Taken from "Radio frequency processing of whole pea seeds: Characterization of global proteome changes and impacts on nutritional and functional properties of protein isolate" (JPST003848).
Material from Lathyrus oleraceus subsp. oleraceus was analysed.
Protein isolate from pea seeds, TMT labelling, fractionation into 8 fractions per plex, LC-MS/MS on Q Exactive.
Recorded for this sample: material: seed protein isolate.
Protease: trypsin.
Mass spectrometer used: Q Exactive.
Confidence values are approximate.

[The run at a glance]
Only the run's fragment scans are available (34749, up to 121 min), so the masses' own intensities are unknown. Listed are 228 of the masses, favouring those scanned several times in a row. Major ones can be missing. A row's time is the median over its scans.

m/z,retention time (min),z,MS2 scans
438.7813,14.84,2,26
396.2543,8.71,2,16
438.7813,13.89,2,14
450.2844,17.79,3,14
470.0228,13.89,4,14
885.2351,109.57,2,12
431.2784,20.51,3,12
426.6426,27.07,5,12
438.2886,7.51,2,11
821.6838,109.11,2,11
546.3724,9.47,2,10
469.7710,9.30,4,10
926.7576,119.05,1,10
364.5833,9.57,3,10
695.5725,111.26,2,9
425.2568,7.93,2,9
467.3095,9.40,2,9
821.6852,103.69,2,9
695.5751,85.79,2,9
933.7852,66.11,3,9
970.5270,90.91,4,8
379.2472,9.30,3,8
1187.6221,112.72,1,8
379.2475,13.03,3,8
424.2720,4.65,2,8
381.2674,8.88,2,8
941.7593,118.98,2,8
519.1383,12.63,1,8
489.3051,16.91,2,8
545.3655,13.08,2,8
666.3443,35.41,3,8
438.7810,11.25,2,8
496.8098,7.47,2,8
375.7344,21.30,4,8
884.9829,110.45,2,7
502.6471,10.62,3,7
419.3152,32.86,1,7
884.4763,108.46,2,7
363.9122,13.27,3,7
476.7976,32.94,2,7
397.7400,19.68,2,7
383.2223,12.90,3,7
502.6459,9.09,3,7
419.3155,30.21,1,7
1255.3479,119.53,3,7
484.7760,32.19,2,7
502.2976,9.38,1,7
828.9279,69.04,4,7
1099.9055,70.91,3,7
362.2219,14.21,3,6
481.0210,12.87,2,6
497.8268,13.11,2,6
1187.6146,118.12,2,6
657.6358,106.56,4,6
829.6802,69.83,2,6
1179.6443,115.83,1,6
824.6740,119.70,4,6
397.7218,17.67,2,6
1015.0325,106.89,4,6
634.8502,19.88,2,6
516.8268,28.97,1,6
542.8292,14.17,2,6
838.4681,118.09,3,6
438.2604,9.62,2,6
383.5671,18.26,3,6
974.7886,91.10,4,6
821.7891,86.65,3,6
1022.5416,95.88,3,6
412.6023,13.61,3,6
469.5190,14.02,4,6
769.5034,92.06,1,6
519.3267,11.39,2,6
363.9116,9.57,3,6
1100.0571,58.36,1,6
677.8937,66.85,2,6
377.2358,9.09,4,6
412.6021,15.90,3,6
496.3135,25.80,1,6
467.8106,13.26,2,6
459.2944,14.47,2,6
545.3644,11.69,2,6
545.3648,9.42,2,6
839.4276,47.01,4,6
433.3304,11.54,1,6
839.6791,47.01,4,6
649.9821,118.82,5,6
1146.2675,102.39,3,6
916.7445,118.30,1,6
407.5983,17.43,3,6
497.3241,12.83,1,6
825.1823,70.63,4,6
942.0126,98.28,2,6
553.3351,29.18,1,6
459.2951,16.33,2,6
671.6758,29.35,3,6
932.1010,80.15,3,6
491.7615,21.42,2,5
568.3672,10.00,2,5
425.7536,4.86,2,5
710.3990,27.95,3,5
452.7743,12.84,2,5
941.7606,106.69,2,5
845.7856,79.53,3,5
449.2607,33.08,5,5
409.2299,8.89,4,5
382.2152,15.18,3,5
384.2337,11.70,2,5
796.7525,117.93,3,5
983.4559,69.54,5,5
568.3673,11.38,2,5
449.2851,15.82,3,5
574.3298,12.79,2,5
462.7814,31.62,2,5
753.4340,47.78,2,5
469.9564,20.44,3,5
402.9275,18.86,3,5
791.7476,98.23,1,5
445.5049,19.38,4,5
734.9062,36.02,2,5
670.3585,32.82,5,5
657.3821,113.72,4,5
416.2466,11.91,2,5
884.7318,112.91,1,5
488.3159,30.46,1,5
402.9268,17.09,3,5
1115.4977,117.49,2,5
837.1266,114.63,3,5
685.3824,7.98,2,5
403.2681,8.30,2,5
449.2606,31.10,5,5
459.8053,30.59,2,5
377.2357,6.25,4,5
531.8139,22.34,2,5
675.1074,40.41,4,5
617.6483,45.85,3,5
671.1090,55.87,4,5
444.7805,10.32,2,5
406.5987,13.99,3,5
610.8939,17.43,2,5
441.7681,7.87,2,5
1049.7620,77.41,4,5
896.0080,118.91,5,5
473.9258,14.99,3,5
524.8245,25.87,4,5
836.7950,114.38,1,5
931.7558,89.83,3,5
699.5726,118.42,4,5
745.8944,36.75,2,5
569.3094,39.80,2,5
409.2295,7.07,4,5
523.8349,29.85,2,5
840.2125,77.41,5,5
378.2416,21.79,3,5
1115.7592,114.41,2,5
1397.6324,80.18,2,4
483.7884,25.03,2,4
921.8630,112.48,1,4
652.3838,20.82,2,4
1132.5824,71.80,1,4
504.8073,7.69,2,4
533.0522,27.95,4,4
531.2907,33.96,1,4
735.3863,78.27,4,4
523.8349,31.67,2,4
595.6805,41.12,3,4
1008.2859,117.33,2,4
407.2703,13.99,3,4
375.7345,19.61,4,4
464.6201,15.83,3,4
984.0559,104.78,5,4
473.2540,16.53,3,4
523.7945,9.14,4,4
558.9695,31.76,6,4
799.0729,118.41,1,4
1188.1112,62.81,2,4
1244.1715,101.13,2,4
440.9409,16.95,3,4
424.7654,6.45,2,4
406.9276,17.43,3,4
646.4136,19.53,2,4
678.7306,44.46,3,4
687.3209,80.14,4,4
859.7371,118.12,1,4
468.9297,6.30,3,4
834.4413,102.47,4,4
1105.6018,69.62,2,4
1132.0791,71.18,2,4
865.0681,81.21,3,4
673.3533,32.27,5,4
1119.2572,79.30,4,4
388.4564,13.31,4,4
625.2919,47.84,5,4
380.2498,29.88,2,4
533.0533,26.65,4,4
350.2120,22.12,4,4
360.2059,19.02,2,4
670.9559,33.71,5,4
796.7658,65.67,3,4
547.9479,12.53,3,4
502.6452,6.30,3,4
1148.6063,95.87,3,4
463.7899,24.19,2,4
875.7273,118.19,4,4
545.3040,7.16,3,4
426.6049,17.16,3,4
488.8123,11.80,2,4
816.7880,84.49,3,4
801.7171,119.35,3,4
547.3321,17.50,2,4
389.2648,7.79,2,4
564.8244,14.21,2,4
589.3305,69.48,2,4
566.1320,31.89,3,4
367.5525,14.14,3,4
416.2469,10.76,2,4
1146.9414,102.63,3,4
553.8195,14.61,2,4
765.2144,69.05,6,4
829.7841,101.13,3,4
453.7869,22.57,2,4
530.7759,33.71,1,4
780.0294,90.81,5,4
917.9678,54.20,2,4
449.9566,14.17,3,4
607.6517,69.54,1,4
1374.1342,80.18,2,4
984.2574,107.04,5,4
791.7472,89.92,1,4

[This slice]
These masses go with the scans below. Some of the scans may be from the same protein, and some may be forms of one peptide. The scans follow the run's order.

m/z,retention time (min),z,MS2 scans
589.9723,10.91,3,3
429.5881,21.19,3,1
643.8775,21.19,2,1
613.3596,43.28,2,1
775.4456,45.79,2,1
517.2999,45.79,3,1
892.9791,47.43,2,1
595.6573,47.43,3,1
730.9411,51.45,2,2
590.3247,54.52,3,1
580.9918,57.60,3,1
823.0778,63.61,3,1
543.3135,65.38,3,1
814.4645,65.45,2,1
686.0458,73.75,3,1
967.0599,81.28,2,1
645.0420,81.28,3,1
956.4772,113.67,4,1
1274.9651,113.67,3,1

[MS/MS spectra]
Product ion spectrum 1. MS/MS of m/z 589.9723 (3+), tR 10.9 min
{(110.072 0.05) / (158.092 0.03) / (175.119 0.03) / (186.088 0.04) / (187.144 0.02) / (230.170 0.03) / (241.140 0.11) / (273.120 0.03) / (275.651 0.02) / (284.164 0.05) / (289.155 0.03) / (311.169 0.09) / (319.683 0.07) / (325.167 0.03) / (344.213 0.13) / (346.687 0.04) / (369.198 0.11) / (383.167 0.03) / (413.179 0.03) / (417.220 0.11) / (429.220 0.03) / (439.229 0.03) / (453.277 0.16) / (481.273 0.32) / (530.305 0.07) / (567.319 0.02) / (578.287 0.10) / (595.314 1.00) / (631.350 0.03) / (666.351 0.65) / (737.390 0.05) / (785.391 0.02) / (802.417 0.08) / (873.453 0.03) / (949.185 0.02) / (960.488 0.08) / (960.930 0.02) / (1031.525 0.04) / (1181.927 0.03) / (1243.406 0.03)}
Likeliest peptide: [TMT6plex]-NHNAAASAGNTLGQGR, probability 99%
Source protein: Late embryogenesis abundant group 1 protein (A0A8J9T0C6, Lathyrus oleraceus)
Identified fragments:
- imm(H), 110.072
- y1-17, 158.092
- y1, 175.119
- internal-NA, 186.088
- cleaved tag, 230.170
- b2(2+), 241.140
- internal-GNT, 273.120
- b3-18(2+), 289.155
- b4-17(2+), 325.167
- b1, 344.213
- b5(2+), 369.198
- y4, 417.220
- b7-18(2+), 439.229
- a2, 453.277
- b2, 481.273
- y5, 530.305
- a3, 567.319
- b3-17, 578.287
- b3, 595.314
- y6, 631.350
- b4, 666.351
- b5, 737.390
- y8-17, 785.391
- y8, 802.417
- y9, 873.453
- y10, 960.488
- y11, 1031.525

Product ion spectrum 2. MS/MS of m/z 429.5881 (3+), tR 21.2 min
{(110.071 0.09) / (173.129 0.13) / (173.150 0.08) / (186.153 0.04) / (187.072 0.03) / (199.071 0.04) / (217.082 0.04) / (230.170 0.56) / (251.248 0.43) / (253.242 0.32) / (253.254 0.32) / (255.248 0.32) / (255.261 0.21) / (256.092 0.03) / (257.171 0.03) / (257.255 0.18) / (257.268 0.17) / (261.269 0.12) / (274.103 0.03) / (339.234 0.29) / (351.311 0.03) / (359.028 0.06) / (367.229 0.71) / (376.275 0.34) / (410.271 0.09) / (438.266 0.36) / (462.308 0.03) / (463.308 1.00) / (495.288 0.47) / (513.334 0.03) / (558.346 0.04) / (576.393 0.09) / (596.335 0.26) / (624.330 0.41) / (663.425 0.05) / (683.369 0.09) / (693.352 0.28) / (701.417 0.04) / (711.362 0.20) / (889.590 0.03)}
Likeliest peptide: [TMT6plex]-HAGESISK[TMT6plex], probability 99%
Source protein: Homoserine dehydrogenase (KIW84_053268, A0A9D4WQ07)
Identified fragments:
- imm(H), 110.071
- internal-GE, 187.072
- internal-ES-18, 199.071
- internal-ES, 217.082
- cleaved tag, 230.170
- internal-GES-18, 256.092
- internal-GES, 274.103
- a1, 339.234
- b1, 367.229
- y1, 376.275
- a2, 410.271
- b2, 438.266
- y2, 463.308
- b3, 495.288
- y3, 576.393
- a4, 596.335
- b4, 624.330
- y4, 663.425
- a5, 683.369
- b5-18, 693.352
- b5, 711.362

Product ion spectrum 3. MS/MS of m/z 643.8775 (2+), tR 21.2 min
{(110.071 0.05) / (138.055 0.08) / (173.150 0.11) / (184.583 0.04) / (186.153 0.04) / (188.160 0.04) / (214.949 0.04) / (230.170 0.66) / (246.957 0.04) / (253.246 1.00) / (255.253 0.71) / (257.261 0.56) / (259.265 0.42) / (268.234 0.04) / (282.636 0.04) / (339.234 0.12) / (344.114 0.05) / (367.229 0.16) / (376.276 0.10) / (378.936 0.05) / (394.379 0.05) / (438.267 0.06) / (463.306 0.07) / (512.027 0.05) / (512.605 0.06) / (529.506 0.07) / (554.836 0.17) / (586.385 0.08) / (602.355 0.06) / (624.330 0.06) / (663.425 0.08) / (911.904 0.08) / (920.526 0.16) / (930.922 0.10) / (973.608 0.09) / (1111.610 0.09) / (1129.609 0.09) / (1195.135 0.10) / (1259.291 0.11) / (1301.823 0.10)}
The same neutral mass as scan 2, at another charge and at about the same time. Shared peaks include that scan's b1, b2, b4, y1, y2 and y4.
Likeliest peptide: [TMT6plex]-HAGESISK[TMT6plex], probability 90%
Source protein: Homoserine dehydrogenase (KIW84_053268, A0A9D4WQ07)
Identified fragments:
- imm(H), 110.071
- cleaved tag, 230.170
- a1, 339.234
- b1, 367.229
- y1, 376.276
- b2, 438.267
- y2, 463.306
- b4, 624.330
- y4, 663.425
- y7, 920.526

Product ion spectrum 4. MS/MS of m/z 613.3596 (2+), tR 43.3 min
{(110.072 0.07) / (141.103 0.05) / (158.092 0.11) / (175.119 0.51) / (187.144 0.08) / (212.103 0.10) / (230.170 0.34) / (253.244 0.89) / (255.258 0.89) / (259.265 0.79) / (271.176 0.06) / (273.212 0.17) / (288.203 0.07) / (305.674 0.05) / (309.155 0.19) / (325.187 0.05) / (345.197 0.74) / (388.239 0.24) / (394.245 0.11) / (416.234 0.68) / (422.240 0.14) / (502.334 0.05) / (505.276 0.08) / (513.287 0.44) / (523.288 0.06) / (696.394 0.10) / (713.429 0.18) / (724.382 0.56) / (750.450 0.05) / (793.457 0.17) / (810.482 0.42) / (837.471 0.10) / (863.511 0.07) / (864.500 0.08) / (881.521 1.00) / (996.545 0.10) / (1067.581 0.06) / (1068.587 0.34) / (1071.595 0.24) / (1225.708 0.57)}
Likeliest peptide: [TMT6plex]-DAPPNLTLR, probability 99%
Source protein: Peroxidase (KIW84_065152, A0A9D4WDI6)
Identified fragments:
- y1-17, 158.092
- y1, 175.119
- internal-PN, 212.103
- cleaved tag, 230.170
- y2-17, 271.176
- y2, 288.203
- internal-PPN, 309.155
- internal-PNL, 325.187
- b1, 345.197
- a2, 388.239
- b2, 416.234
- internal-PPNL, 422.240
- y4, 502.334
- b3, 513.287
- internal-PPNLT, 523.288
- y6, 713.429
- b5, 724.382
- y7-17, 793.457
- y7, 810.482
- b6, 837.471
- y8-18, 863.511
- y8-17, 864.500
- y8, 881.521
- p, 1225.708

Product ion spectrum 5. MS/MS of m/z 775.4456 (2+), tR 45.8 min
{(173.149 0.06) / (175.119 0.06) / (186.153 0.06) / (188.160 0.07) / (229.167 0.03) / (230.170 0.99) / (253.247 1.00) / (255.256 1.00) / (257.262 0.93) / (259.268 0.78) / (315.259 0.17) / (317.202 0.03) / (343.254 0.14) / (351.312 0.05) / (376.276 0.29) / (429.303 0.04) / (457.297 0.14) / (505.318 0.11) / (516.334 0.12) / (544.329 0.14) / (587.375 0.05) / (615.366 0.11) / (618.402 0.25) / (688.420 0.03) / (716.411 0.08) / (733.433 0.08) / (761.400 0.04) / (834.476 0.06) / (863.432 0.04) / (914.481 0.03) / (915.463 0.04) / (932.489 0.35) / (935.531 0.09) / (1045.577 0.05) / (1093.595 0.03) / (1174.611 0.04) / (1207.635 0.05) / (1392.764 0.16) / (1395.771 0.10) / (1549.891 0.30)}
Likeliest peptide: [TMT6plex]-LNSATTDLEK[TMT6plex], probability 99%
Source protein: ATP synthase subunit delta', mitochondrial (Q41000)
Identified fragments:
- cleaved tag, 230.170
- a1, 315.259
- b1, 343.254
- y1, 376.276
- a2, 429.303
- b2, 457.297
- y2, 505.318
- a3, 516.334
- b3, 544.329
- a4, 587.375
- b4, 615.366
- y3, 618.402
- a5, 688.420
- b5, 716.411
- y4, 733.433
- y5, 834.476
- b7-18, 914.481
- b7-17, 915.463
- b7, 932.489
- y6, 935.531
- b8, 1045.577
- y8, 1093.595
- b9, 1174.611
- y9, 1207.635
- p, 1549.891

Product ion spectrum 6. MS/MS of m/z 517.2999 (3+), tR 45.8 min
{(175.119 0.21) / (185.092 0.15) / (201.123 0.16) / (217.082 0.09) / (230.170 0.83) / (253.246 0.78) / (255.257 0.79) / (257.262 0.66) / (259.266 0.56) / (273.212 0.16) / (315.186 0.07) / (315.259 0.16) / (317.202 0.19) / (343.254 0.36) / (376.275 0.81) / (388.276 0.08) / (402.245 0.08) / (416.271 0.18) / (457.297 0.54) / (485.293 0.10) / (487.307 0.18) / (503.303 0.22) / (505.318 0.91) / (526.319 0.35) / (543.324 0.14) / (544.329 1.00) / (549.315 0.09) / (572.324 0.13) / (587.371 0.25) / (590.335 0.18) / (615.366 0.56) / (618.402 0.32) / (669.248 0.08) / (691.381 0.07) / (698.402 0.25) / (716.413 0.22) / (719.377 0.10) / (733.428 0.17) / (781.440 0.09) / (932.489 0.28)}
Same neutral mass as scan 5, at another charge and at about the same time. Recurring here: that scan's b3, b4, b5, b7, y1, y2, y3 and y4.
Likeliest peptide: [TMT6plex]-LNSATTDLEK[TMT6plex], probability 99%
Source protein: ATP synthase subunit delta', mitochondrial (Q41000)
Identified fragments:
- internal-TD, 217.082
- cleaved tag, 230.170
- a1, 315.259
- b1, 343.254
- y1, 376.275
- b2, 457.297
- y2-18, 487.307
- y2, 505.318
- b3-18, 526.319
- b3, 544.329
- a4, 587.371
- b4, 615.366
- y3, 618.402
- b5-18, 698.402
- b5, 716.413
- y4, 733.428
- b7, 932.489

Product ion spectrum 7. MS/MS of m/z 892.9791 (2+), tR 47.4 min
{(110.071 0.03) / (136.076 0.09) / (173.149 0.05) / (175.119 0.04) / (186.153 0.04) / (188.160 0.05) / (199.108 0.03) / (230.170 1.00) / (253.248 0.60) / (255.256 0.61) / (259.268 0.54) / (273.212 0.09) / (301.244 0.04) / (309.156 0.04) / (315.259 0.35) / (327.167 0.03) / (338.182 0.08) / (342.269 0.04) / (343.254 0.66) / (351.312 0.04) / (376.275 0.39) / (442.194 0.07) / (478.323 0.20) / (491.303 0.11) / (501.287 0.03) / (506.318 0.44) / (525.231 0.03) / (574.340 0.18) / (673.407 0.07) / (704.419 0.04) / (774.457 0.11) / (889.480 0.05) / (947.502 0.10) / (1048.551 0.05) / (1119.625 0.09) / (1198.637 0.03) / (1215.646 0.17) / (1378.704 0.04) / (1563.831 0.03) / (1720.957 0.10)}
Likeliest peptide: [TMT6plex]-LYPTQDTVM[Oxidation]DK[TMT6plex], probability 99%
Source protein: Peroxidase (KIW84_065152, A0A9D4WDI6)
Identified fragments:
- imm(Y), 136.076
- cleaved tag, 230.170
- internal-PTQ-18, 309.156
- a1, 315.259
- internal-PTQ, 327.167
- b1, 343.254
- y1, 376.275
- internal-PTQD, 442.194
- a2, 478.323
- y2, 491.303
- b2, 506.318
- y3-64, 574.340
- y4-64, 673.407
- b4, 704.419
- y5-64, 774.457
- y6-64, 889.480
- b6, 947.502
- b7, 1048.551
- y9-64, 1215.646
- y10-64, 1378.704

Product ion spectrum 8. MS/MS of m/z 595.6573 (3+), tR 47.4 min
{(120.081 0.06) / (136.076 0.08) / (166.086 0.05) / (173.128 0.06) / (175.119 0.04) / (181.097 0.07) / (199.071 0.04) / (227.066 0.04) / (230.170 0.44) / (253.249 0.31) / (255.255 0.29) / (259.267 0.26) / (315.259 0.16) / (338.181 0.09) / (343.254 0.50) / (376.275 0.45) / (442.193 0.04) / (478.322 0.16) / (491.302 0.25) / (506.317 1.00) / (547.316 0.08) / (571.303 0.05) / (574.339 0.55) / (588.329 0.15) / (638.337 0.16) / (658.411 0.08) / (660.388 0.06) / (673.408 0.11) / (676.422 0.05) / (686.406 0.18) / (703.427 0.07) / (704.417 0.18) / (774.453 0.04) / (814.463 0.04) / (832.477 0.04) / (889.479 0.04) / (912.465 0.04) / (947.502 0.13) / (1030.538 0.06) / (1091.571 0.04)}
Same neutral mass as scan 7, in a different charge state and at about the same time. Recurring here: scan 7's b1, b2, b4, b6, y1 and y2.
Likeliest peptide: [TMT6plex]-LYPTQDTVM[Oxidation]DK[TMT6plex], probability 99%
Source protein: Peroxidase (KIW84_065152, A0A9D4WDI6)
Identified fragments:
- imm(Y), 136.076
- cleaved tag, 230.170
- a1, 315.259
- b1, 343.254
- y1, 376.275
- internal-PTQD, 442.193
- a2, 478.322
- y2, 491.302
- b2, 506.317
- y3-64, 574.339
- y3, 638.337
- y4-64, 673.408
- a4, 676.422
- b4-18, 686.406
- b4, 704.417
- y5-64, 774.453
- b5-18, 814.463
- b5, 832.477
- y6-64, 889.479
- b6, 947.502
- b7-18, 1030.538

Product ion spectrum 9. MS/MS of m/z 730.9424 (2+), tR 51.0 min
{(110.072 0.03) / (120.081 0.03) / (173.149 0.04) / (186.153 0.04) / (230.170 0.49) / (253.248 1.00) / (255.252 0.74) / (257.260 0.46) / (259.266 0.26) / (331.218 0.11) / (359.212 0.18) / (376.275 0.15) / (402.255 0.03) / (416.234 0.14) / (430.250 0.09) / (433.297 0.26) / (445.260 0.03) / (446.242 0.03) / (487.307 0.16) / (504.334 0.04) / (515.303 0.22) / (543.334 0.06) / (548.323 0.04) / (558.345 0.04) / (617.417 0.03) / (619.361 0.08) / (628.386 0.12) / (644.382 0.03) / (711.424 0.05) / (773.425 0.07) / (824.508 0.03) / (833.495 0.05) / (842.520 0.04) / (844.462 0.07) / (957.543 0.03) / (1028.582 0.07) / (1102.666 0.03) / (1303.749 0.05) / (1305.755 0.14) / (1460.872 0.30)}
Likeliest peptide: [TMT6plex]-EGVITIADGK[TMT6plex], probability 99%
Source protein: Chaperonin CPN60-2, mitochondrial (KIW84_064624, A0A9D5ABC0)
Identified fragments:
- cleaved tag, 230.170
- a1, 331.218
- b1, 359.212
- y1, 376.275
- b2, 416.234
- y2, 433.297
- a3, 487.307
- b3, 515.303
- y3, 548.323
- y4, 619.361
- b4, 628.386
- b5-18, 711.424
- b6-18, 824.508
- y6, 833.495
- b6, 842.520
- b8, 1028.582
- y9, 1102.666
- p, 1460.872

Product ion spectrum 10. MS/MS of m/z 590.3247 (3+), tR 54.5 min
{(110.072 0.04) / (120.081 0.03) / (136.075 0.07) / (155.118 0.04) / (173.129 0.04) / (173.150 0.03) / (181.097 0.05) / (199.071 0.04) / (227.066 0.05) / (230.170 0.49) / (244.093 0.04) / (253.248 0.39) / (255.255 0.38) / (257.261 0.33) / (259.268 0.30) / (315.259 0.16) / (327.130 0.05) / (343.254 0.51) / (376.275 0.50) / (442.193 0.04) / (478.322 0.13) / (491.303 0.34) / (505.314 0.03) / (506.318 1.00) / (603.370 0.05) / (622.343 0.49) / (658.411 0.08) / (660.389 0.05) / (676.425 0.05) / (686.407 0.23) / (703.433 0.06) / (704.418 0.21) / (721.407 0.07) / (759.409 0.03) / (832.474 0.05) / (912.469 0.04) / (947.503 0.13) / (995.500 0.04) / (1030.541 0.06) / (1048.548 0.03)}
Relative to scan 7, the neutral mass is about 15.99 Da lighter. Recurring here: scan 7's b1, b2, b4, b6, b7, y1 and y2.
Likeliest peptide: [TMT6plex]-LYPTQDTVMDK[TMT6plex], probability 99%
Source protein: Peroxidase (KIW84_065152, A0A9D4WDI6)
Identified fragments:
- imm(Y), 136.075
- cleaved tag, 230.170
- internal-QD, 244.093
- a1, 315.259
- b1, 343.254
- y1, 376.275
- internal-PTQD, 442.193
- a2, 478.322
- y2, 491.303
- b2, 506.318
- b3, 603.370
- y3, 622.343
- a4, 676.425
- b4-18, 686.407
- b4, 704.418
- y4, 721.407
- b5, 832.474
- b6, 947.503
- b7-18, 1030.541
- b7, 1048.548

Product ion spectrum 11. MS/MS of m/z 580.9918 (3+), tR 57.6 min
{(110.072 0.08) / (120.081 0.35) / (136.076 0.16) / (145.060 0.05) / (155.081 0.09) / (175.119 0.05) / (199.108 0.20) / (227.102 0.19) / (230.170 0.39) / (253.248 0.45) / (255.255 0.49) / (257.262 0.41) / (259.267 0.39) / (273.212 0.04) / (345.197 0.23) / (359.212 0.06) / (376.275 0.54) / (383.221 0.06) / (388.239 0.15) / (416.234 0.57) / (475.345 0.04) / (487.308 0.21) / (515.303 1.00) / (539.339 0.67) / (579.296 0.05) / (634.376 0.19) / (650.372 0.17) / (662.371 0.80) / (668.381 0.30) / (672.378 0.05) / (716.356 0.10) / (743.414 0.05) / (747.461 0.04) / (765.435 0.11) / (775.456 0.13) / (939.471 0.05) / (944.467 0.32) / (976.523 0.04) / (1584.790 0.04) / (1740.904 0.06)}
Likeliest peptide: [TMT6plex]-DAVFLSGGPEYK[TMT6plex], probability 99%
Source protein: Peroxidase (KIW84_065152, A0A9D4WDI6)
Identified fragments:
- imm(F), 120.081
- imm(Y), 136.076
- internal-SG, 145.060
- internal-GP, 155.081
- internal-PE-28, 199.108
- internal-PE, 227.102
- cleaved tag, 230.170
- b1, 345.197
- y1, 376.275
- y4(2+), 383.221
- a2, 388.239
- b2, 416.234
- a3, 487.308
- b3, 515.303
- y2, 539.339
- a4, 634.376
- y3-18, 650.372
- b4, 662.371
- y3, 668.381
- a5, 747.461
- y4, 765.435
- b5, 775.456
- b8, 976.523

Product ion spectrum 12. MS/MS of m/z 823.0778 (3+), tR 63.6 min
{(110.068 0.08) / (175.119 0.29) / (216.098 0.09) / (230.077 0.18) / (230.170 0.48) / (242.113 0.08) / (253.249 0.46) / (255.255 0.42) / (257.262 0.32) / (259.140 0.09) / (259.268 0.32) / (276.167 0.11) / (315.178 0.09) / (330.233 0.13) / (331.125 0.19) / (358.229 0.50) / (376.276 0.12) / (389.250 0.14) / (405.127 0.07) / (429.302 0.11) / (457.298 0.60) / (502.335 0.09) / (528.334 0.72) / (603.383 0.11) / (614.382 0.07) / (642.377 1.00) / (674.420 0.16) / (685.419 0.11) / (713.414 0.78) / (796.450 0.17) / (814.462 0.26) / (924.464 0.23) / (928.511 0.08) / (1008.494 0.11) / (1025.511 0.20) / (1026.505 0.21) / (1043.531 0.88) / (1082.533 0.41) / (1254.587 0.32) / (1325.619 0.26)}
Likeliest peptide: [+229.1629]-QVANATNDVAGDGTTC[+45.9877]ATILTR, probability 90%
Source protein: Chaperonin CPN60-2, mitochondrial (KIW84_064624, A0A9D5ABC0)
Identified fragments:
- y1, 175.119
- internal-TN, 216.098
- internal-ND, 230.077
- cleaved tag, 230.170
- y2-17, 259.140
- y2, 276.167
- a1, 330.233
- internal-TND, 331.125
- b1, 358.229
- y3, 389.250
- a2, 429.302
- b2, 457.298
- y4, 502.335
- b3, 528.334
- y5, 603.383
- a4, 614.382
- b4, 642.377
- y6, 674.420
- a5, 685.419
- b5, 713.414
- b6-18, 796.450
- b6, 814.462
- y8, 924.464
- b7, 928.511
- y9-17, 1008.494
- y9, 1025.511
- b8-17, 1026.505
- b8, 1043.531
- y10, 1082.533
- y12, 1254.587
- y13, 1325.619

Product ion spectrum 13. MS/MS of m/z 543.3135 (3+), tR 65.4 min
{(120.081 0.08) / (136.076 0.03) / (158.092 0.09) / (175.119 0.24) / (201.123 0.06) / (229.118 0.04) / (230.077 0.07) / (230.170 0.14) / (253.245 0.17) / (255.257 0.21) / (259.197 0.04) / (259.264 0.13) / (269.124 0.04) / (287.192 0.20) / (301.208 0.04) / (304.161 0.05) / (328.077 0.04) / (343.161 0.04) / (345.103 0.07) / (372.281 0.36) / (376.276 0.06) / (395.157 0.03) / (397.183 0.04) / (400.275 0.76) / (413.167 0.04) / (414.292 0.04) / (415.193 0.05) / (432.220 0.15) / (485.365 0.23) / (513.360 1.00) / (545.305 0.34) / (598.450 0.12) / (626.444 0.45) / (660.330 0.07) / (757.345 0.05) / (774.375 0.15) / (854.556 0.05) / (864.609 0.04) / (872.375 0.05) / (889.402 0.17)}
Likeliest peptide: [TMT6plex]-GLLLLDNDIQER, probability 99%
Source protein: Homoserine dehydrogenase (KIW84_053268, A0A9D4WQ07)
Identified fragments:
- y1-17, 158.092
- y1, 175.119
- internal-LD-28, 201.123
- internal-LD, 229.118
- internal-DN, 230.077
- cleaved tag, 230.170
- a1, 259.197
- b1, 287.192
- y2, 304.161
- internal-LDN, 343.161
- internal-DND, 345.103
- a2, 372.281
- b2, 400.275
- y3-17, 415.193
- y3, 432.220
- a3, 485.365
- b3, 513.360
- y4, 545.305
- a4, 598.450
- b4, 626.444
- y5, 660.330
- y6-17, 757.345
- y6, 774.375
- b6, 854.556
- y7-17, 872.375
- y7, 889.402

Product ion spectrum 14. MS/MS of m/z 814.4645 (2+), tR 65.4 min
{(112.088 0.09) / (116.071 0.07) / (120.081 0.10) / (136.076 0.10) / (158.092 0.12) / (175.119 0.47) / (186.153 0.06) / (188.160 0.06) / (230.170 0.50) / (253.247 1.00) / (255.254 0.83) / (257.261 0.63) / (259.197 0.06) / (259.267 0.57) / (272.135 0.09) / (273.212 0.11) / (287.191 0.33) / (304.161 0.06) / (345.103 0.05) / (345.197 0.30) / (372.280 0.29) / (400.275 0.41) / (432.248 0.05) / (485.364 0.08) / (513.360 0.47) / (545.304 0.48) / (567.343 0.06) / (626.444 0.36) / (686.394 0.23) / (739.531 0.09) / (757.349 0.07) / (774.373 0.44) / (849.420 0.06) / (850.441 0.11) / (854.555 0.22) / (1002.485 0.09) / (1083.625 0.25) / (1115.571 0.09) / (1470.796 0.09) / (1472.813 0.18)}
The same neutral mass as scan 13, in a different charge state and at about the same time. The peaks in common include scan 13's b2, b3, b4, b6, y1, y2, y4 and y6.
Likeliest peptide: [TMT6plex]-GLLLLDNDIQER, probability 99%
Source protein: Homoserine dehydrogenase (KIW84_053268, A0A9D4WQ07)
Identified fragments:
- imm(R-17), 112.088
- y1-17, 158.092
- y1, 175.119
- cleaved tag, 230.170
- a1, 259.197
- b1, 287.191
- y2, 304.161
- internal-DND, 345.103
- a2, 372.280
- b2, 400.275
- a3, 485.364
- b3, 513.360
- y4, 545.304
- b4, 626.444
- b5, 739.531
- y6-17, 757.349
- y6, 774.373
- b6, 854.555
- y8, 1002.485
- b8, 1083.625
- y9, 1115.571

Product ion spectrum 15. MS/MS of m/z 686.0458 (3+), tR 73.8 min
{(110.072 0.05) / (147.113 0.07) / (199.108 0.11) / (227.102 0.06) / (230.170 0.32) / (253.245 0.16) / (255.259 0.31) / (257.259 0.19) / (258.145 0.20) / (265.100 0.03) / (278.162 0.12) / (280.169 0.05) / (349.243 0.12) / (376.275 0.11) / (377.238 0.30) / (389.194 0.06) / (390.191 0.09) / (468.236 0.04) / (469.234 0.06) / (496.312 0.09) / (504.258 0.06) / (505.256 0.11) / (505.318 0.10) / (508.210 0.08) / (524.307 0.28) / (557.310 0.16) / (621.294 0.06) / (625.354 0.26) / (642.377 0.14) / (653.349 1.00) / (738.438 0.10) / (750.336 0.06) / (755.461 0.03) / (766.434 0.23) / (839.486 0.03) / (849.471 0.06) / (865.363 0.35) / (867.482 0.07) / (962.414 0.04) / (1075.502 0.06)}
Likeliest peptide: [+229.1629]-C[+45.9877]ELEDPLIIIHEK[+229.1629], probability 90%
Source protein: Chaperonin CPN60-2, mitochondrial (KIW84_064624, A0A9D5ABC0)
Identified fragments:
- imm(H), 110.072
- cleaved tag, 230.170
- y1, 376.275
- y2, 505.318
- b2, 508.210
- b3, 621.294
- y3-17, 625.354
- y3, 642.377
- y4-17, 738.438
- b4, 750.336
- y4, 755.461
- y12(2+), 839.486
- b5, 865.363
- b6, 962.414
- b7, 1075.502

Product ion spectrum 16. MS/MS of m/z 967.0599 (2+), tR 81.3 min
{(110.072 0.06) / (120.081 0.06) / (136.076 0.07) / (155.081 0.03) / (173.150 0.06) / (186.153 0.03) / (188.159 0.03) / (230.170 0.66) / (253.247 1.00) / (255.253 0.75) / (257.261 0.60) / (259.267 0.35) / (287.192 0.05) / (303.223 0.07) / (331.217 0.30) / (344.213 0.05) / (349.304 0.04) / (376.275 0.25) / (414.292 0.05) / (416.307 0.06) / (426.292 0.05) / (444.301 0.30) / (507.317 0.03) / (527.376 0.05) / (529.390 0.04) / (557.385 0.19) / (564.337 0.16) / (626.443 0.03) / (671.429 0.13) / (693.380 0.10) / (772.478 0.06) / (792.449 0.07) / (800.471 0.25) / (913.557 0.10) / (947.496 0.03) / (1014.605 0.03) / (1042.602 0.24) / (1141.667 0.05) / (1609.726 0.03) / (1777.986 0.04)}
Likeliest peptide: [TMT6plex]-TLLNELEVVEGMK[TMT6plex], probability 99%
Source protein: Chaperonin CPN60-2, mitochondrial (KIW84_064624, A0A9D5ABC0)
Identified fragments:
- cleaved tag, 230.170
- a1, 303.223
- b1, 331.217
- y1, 376.275
- a2, 416.307
- b2-18, 426.292
- b2, 444.301
- y2, 507.317
- a3, 529.390
- b3, 557.385
- y3, 564.337
- b4, 671.429
- y4, 693.380
- a5, 772.478
- y5, 792.449
- b5, 800.471
- b6, 913.557
- a7, 1014.605
- b7, 1042.602
- b8, 1141.667

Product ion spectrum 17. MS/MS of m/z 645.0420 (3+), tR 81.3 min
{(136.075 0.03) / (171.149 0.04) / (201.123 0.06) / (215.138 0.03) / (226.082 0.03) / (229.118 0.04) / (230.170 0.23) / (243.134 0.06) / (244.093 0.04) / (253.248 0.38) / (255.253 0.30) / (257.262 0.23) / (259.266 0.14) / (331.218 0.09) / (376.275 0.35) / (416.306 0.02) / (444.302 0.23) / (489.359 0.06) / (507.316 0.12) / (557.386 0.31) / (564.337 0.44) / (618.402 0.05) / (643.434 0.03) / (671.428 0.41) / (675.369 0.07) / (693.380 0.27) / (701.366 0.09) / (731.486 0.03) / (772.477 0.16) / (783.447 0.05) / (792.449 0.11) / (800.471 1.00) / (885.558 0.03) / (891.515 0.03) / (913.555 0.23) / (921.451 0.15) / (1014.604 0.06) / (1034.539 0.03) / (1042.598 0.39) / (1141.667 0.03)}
The same neutral mass as scan 16, in a different charge state and at about the same time. The peaks in common include that scan's b6, b7, b8, y1, y2, y3, y4 and y5.
Likeliest peptide: [TMT6plex]-TLLNELEVVEGMK[TMT6plex], probability 99%
Source protein: Chaperonin CPN60-2, mitochondrial (KIW84_064624, A0A9D5ABC0)
Identified fragments:
- internal-EV-28, 201.123
- internal-EL-28, 215.138
- internal-NE-18, 226.082
- internal-EV, 229.118
- cleaved tag, 230.170
- internal-EL, 243.134
- internal-NE, 244.093
- b1, 331.218
- y1, 376.275
- a2, 416.306
- b2, 444.302
- y2, 507.316
- b3, 557.386
- y3, 564.337
- a4, 643.434
- b4, 671.428
- y4-18, 675.369
- y4, 693.380
- a5, 772.477
- b5-17, 783.447
- y5, 792.449
- b5, 800.471
- a6, 885.558
- y6, 891.515
- b6, 913.555
- a7, 1014.604
- b7, 1042.598
- b8, 1141.667

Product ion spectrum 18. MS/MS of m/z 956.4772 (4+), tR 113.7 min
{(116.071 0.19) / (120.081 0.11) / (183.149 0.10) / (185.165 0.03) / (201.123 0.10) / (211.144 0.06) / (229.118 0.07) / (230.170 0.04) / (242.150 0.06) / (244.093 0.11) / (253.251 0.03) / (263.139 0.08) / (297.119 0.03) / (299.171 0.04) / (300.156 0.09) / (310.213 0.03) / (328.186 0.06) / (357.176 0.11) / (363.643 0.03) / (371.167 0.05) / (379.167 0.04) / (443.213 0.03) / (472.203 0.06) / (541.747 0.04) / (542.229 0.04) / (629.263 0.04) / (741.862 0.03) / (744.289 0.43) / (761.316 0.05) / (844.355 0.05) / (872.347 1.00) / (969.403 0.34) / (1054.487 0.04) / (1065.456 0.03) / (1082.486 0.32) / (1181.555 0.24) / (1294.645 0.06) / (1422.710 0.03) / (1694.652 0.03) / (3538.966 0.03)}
Likeliest peptide: [+229.1629]-C[+45.9877]YSDQPLVIQGAGAGNDTTAAGVLADIVDIQDLFP, probability 90%
Source protein: Homoserine dehydrogenase (KIW84_053268, A0A9D4WQ07)
Identified fragments:
- y1, 116.071
- imm(F), 120.081
- internal-PL-28, 183.149
- internal-DI-28, 201.123
- internal-PL, 211.144
- internal-DI, 229.118
- cleaved tag, 230.170
- internal-IQ, 242.150
- internal-DQ, 244.093
- y2, 263.139
- internal-IQG, 299.171
- internal-LAD, 300.156
- internal-PLV, 310.213
- internal-DIV, 328.186
- internal-DIQ, 357.176
- b1, 379.167
- internal-DIVD, 443.213
- internal-DIQD, 472.203
- b2, 542.229
- b3, 629.263
- b4, 744.289
- a5, 844.355
- b5, 872.347
- b6, 969.403
- a7, 1054.487
- b7-17, 1065.456
- b7, 1082.486
- b8, 1181.555
- b9, 1294.645
- b10, 1422.710

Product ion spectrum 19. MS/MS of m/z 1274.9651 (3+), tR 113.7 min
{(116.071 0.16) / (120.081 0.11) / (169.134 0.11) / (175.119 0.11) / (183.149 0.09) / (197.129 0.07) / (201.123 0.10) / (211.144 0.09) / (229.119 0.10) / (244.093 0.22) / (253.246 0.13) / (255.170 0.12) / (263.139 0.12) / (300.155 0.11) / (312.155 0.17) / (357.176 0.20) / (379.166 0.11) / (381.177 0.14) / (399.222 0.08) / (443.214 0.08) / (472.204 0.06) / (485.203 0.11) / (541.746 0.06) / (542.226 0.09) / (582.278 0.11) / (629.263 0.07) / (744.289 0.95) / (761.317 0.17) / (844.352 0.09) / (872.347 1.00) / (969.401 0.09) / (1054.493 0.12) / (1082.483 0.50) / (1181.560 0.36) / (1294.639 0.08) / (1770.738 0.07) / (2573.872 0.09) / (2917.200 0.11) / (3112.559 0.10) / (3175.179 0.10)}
Same neutral mass as scan 18, in a different charge state and at about the same time. Shared peaks include that scan's b4, b5, b6, b7, b8, b9, y1 and y2.
Likeliest peptide: [+229.1629]-C[+45.9877]YSDQPLVIQGAGAGNDTTAAGVLADIVDIQDLFP, probability 90%
Source protein: Homoserine dehydrogenase (KIW84_053268, A0A9D4WQ07)
Identified fragments:
- y1, 116.071
- imm(F), 120.081
- internal-PL-28, 183.149
- internal-DI-28, 201.123
- internal-PL, 211.144
- internal-DI, 229.119
- internal-DQ, 244.093
- y2, 263.139
- internal-LAD, 300.155
- internal-DIQ, 357.176
- b1, 379.166
- internal-VLAD, 399.222
- internal-DIVD, 443.214
- internal-DIQD, 472.204
- b2, 542.226
- b3, 629.263
- b4, 744.289
- a5, 844.352
- b5, 872.347
- b6, 969.401
- a7, 1054.493
- b7, 1082.483
- b8, 1181.560
- b9, 1294.639

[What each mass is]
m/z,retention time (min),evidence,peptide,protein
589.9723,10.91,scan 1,[TMT6plex]-NHNAAASAGNTLGQGR,Late embryogenesis abundant group 1 protein (A0A8J9T0C6)
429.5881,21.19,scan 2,[TMT6plex]-HAGESISK[TMT6plex],Homoserine dehydrogenase (A0A9D4WQ07)
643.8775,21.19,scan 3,[TMT6plex]-HAGESISK[TMT6plex],Homoserine dehydrogenase (A0A9D4WQ07)
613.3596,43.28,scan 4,[TMT6plex]-DAPPNLTLR,Peroxidase (A0A9D4WDI6)
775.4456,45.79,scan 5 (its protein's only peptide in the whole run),[TMT6plex]-LNSATTDLEK[TMT6plex],"ATP synthase subunit delta', mitochondrial (Q41000) (rests on one peptide)"
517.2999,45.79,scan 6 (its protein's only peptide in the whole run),[TMT6plex]-LNSATTDLEK[TMT6plex],"ATP synthase subunit delta', mitochondrial (Q41000) (rests on one peptide)"
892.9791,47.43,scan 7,[TMT6plex]-LYPTQDTVM[Oxidation]DK[TMT6plex],Peroxidase (A0A9D4WDI6)
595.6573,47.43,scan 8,[TMT6plex]-LYPTQDTVM[Oxidation]DK[TMT6plex],Peroxidase (A0A9D4WDI6)
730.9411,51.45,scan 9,[TMT6plex]-EGVITIADGK[TMT6plex],"Chaperonin CPN60-2, mitochondrial (A0A9D5ABC0)"
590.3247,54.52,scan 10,[TMT6plex]-LYPTQDTVMDK[TMT6plex],Peroxidase (A0A9D4WDI6)
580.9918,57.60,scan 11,[TMT6plex]-DAVFLSGGPEYK[TMT6plex],Peroxidase (A0A9D4WDI6)
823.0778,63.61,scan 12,[+229.1629]-QVANATNDVAGDGTTC[+45.9877]ATILTR,"Chaperonin CPN60-2, mitochondrial (A0A9D5ABC0)"
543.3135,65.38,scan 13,[TMT6plex]-GLLLLDNDIQER,Homoserine dehydrogenase (A0A9D4WQ07)
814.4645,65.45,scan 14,[TMT6plex]-GLLLLDNDIQER,Homoserine dehydrogenase (A0A9D4WQ07)
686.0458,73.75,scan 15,[+229.1629]-C[+45.9877]ELEDPLIIIHEK[+229.1629],"Chaperonin CPN60-2, mitochondrial (A0A9D5ABC0)"
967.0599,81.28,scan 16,[TMT6plex]-TLLNELEVVEGMK[TMT6plex],"Chaperonin CPN60-2, mitochondrial (A0A9D5ABC0)"
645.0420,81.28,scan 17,[TMT6plex]-TLLNELEVVEGMK[TMT6plex],"Chaperonin CPN60-2, mitochondrial (A0A9D5ABC0)"
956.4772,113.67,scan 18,[+229.1629]-C[+45.9877]YSDQPLVIQGAGAGNDTTAAGVLADIVDIQDLFP,Homoserine dehydrogenase (A0A9D4WQ07)
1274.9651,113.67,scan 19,[+229.1629]-C[+45.9877]YSDQPLVIQGAGAGNDTTAAGVLADIVDIQDLFP,Homoserine dehydrogenase (A0A9D4WQ07)

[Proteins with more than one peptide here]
- Scans 2, 3, 13, 14, 18 and 19: 3 peptides of Homoserine dehydrogenase (KIW84_053268, A0A9D4WQ07). These scans cover residues 71-78, 327-338 and 389-423 of its 423 residues.
- Scans 4, 7, 8, 10 and 11: 3 peptides of Peroxidase (KIW84_065152, A0A9D4WDI6). These scans cover residues 100-108, 142-153 and 219-229 of its 352 residues.
- Scans 9, 12, 15, 16 and 17: 4 peptides of Chaperonin CPN60-2, mitochondrial (KIW84_064624, A0A9D5ABC0). These scans cover residues 107-128, 203-225 and 244-256 of its 579 residues.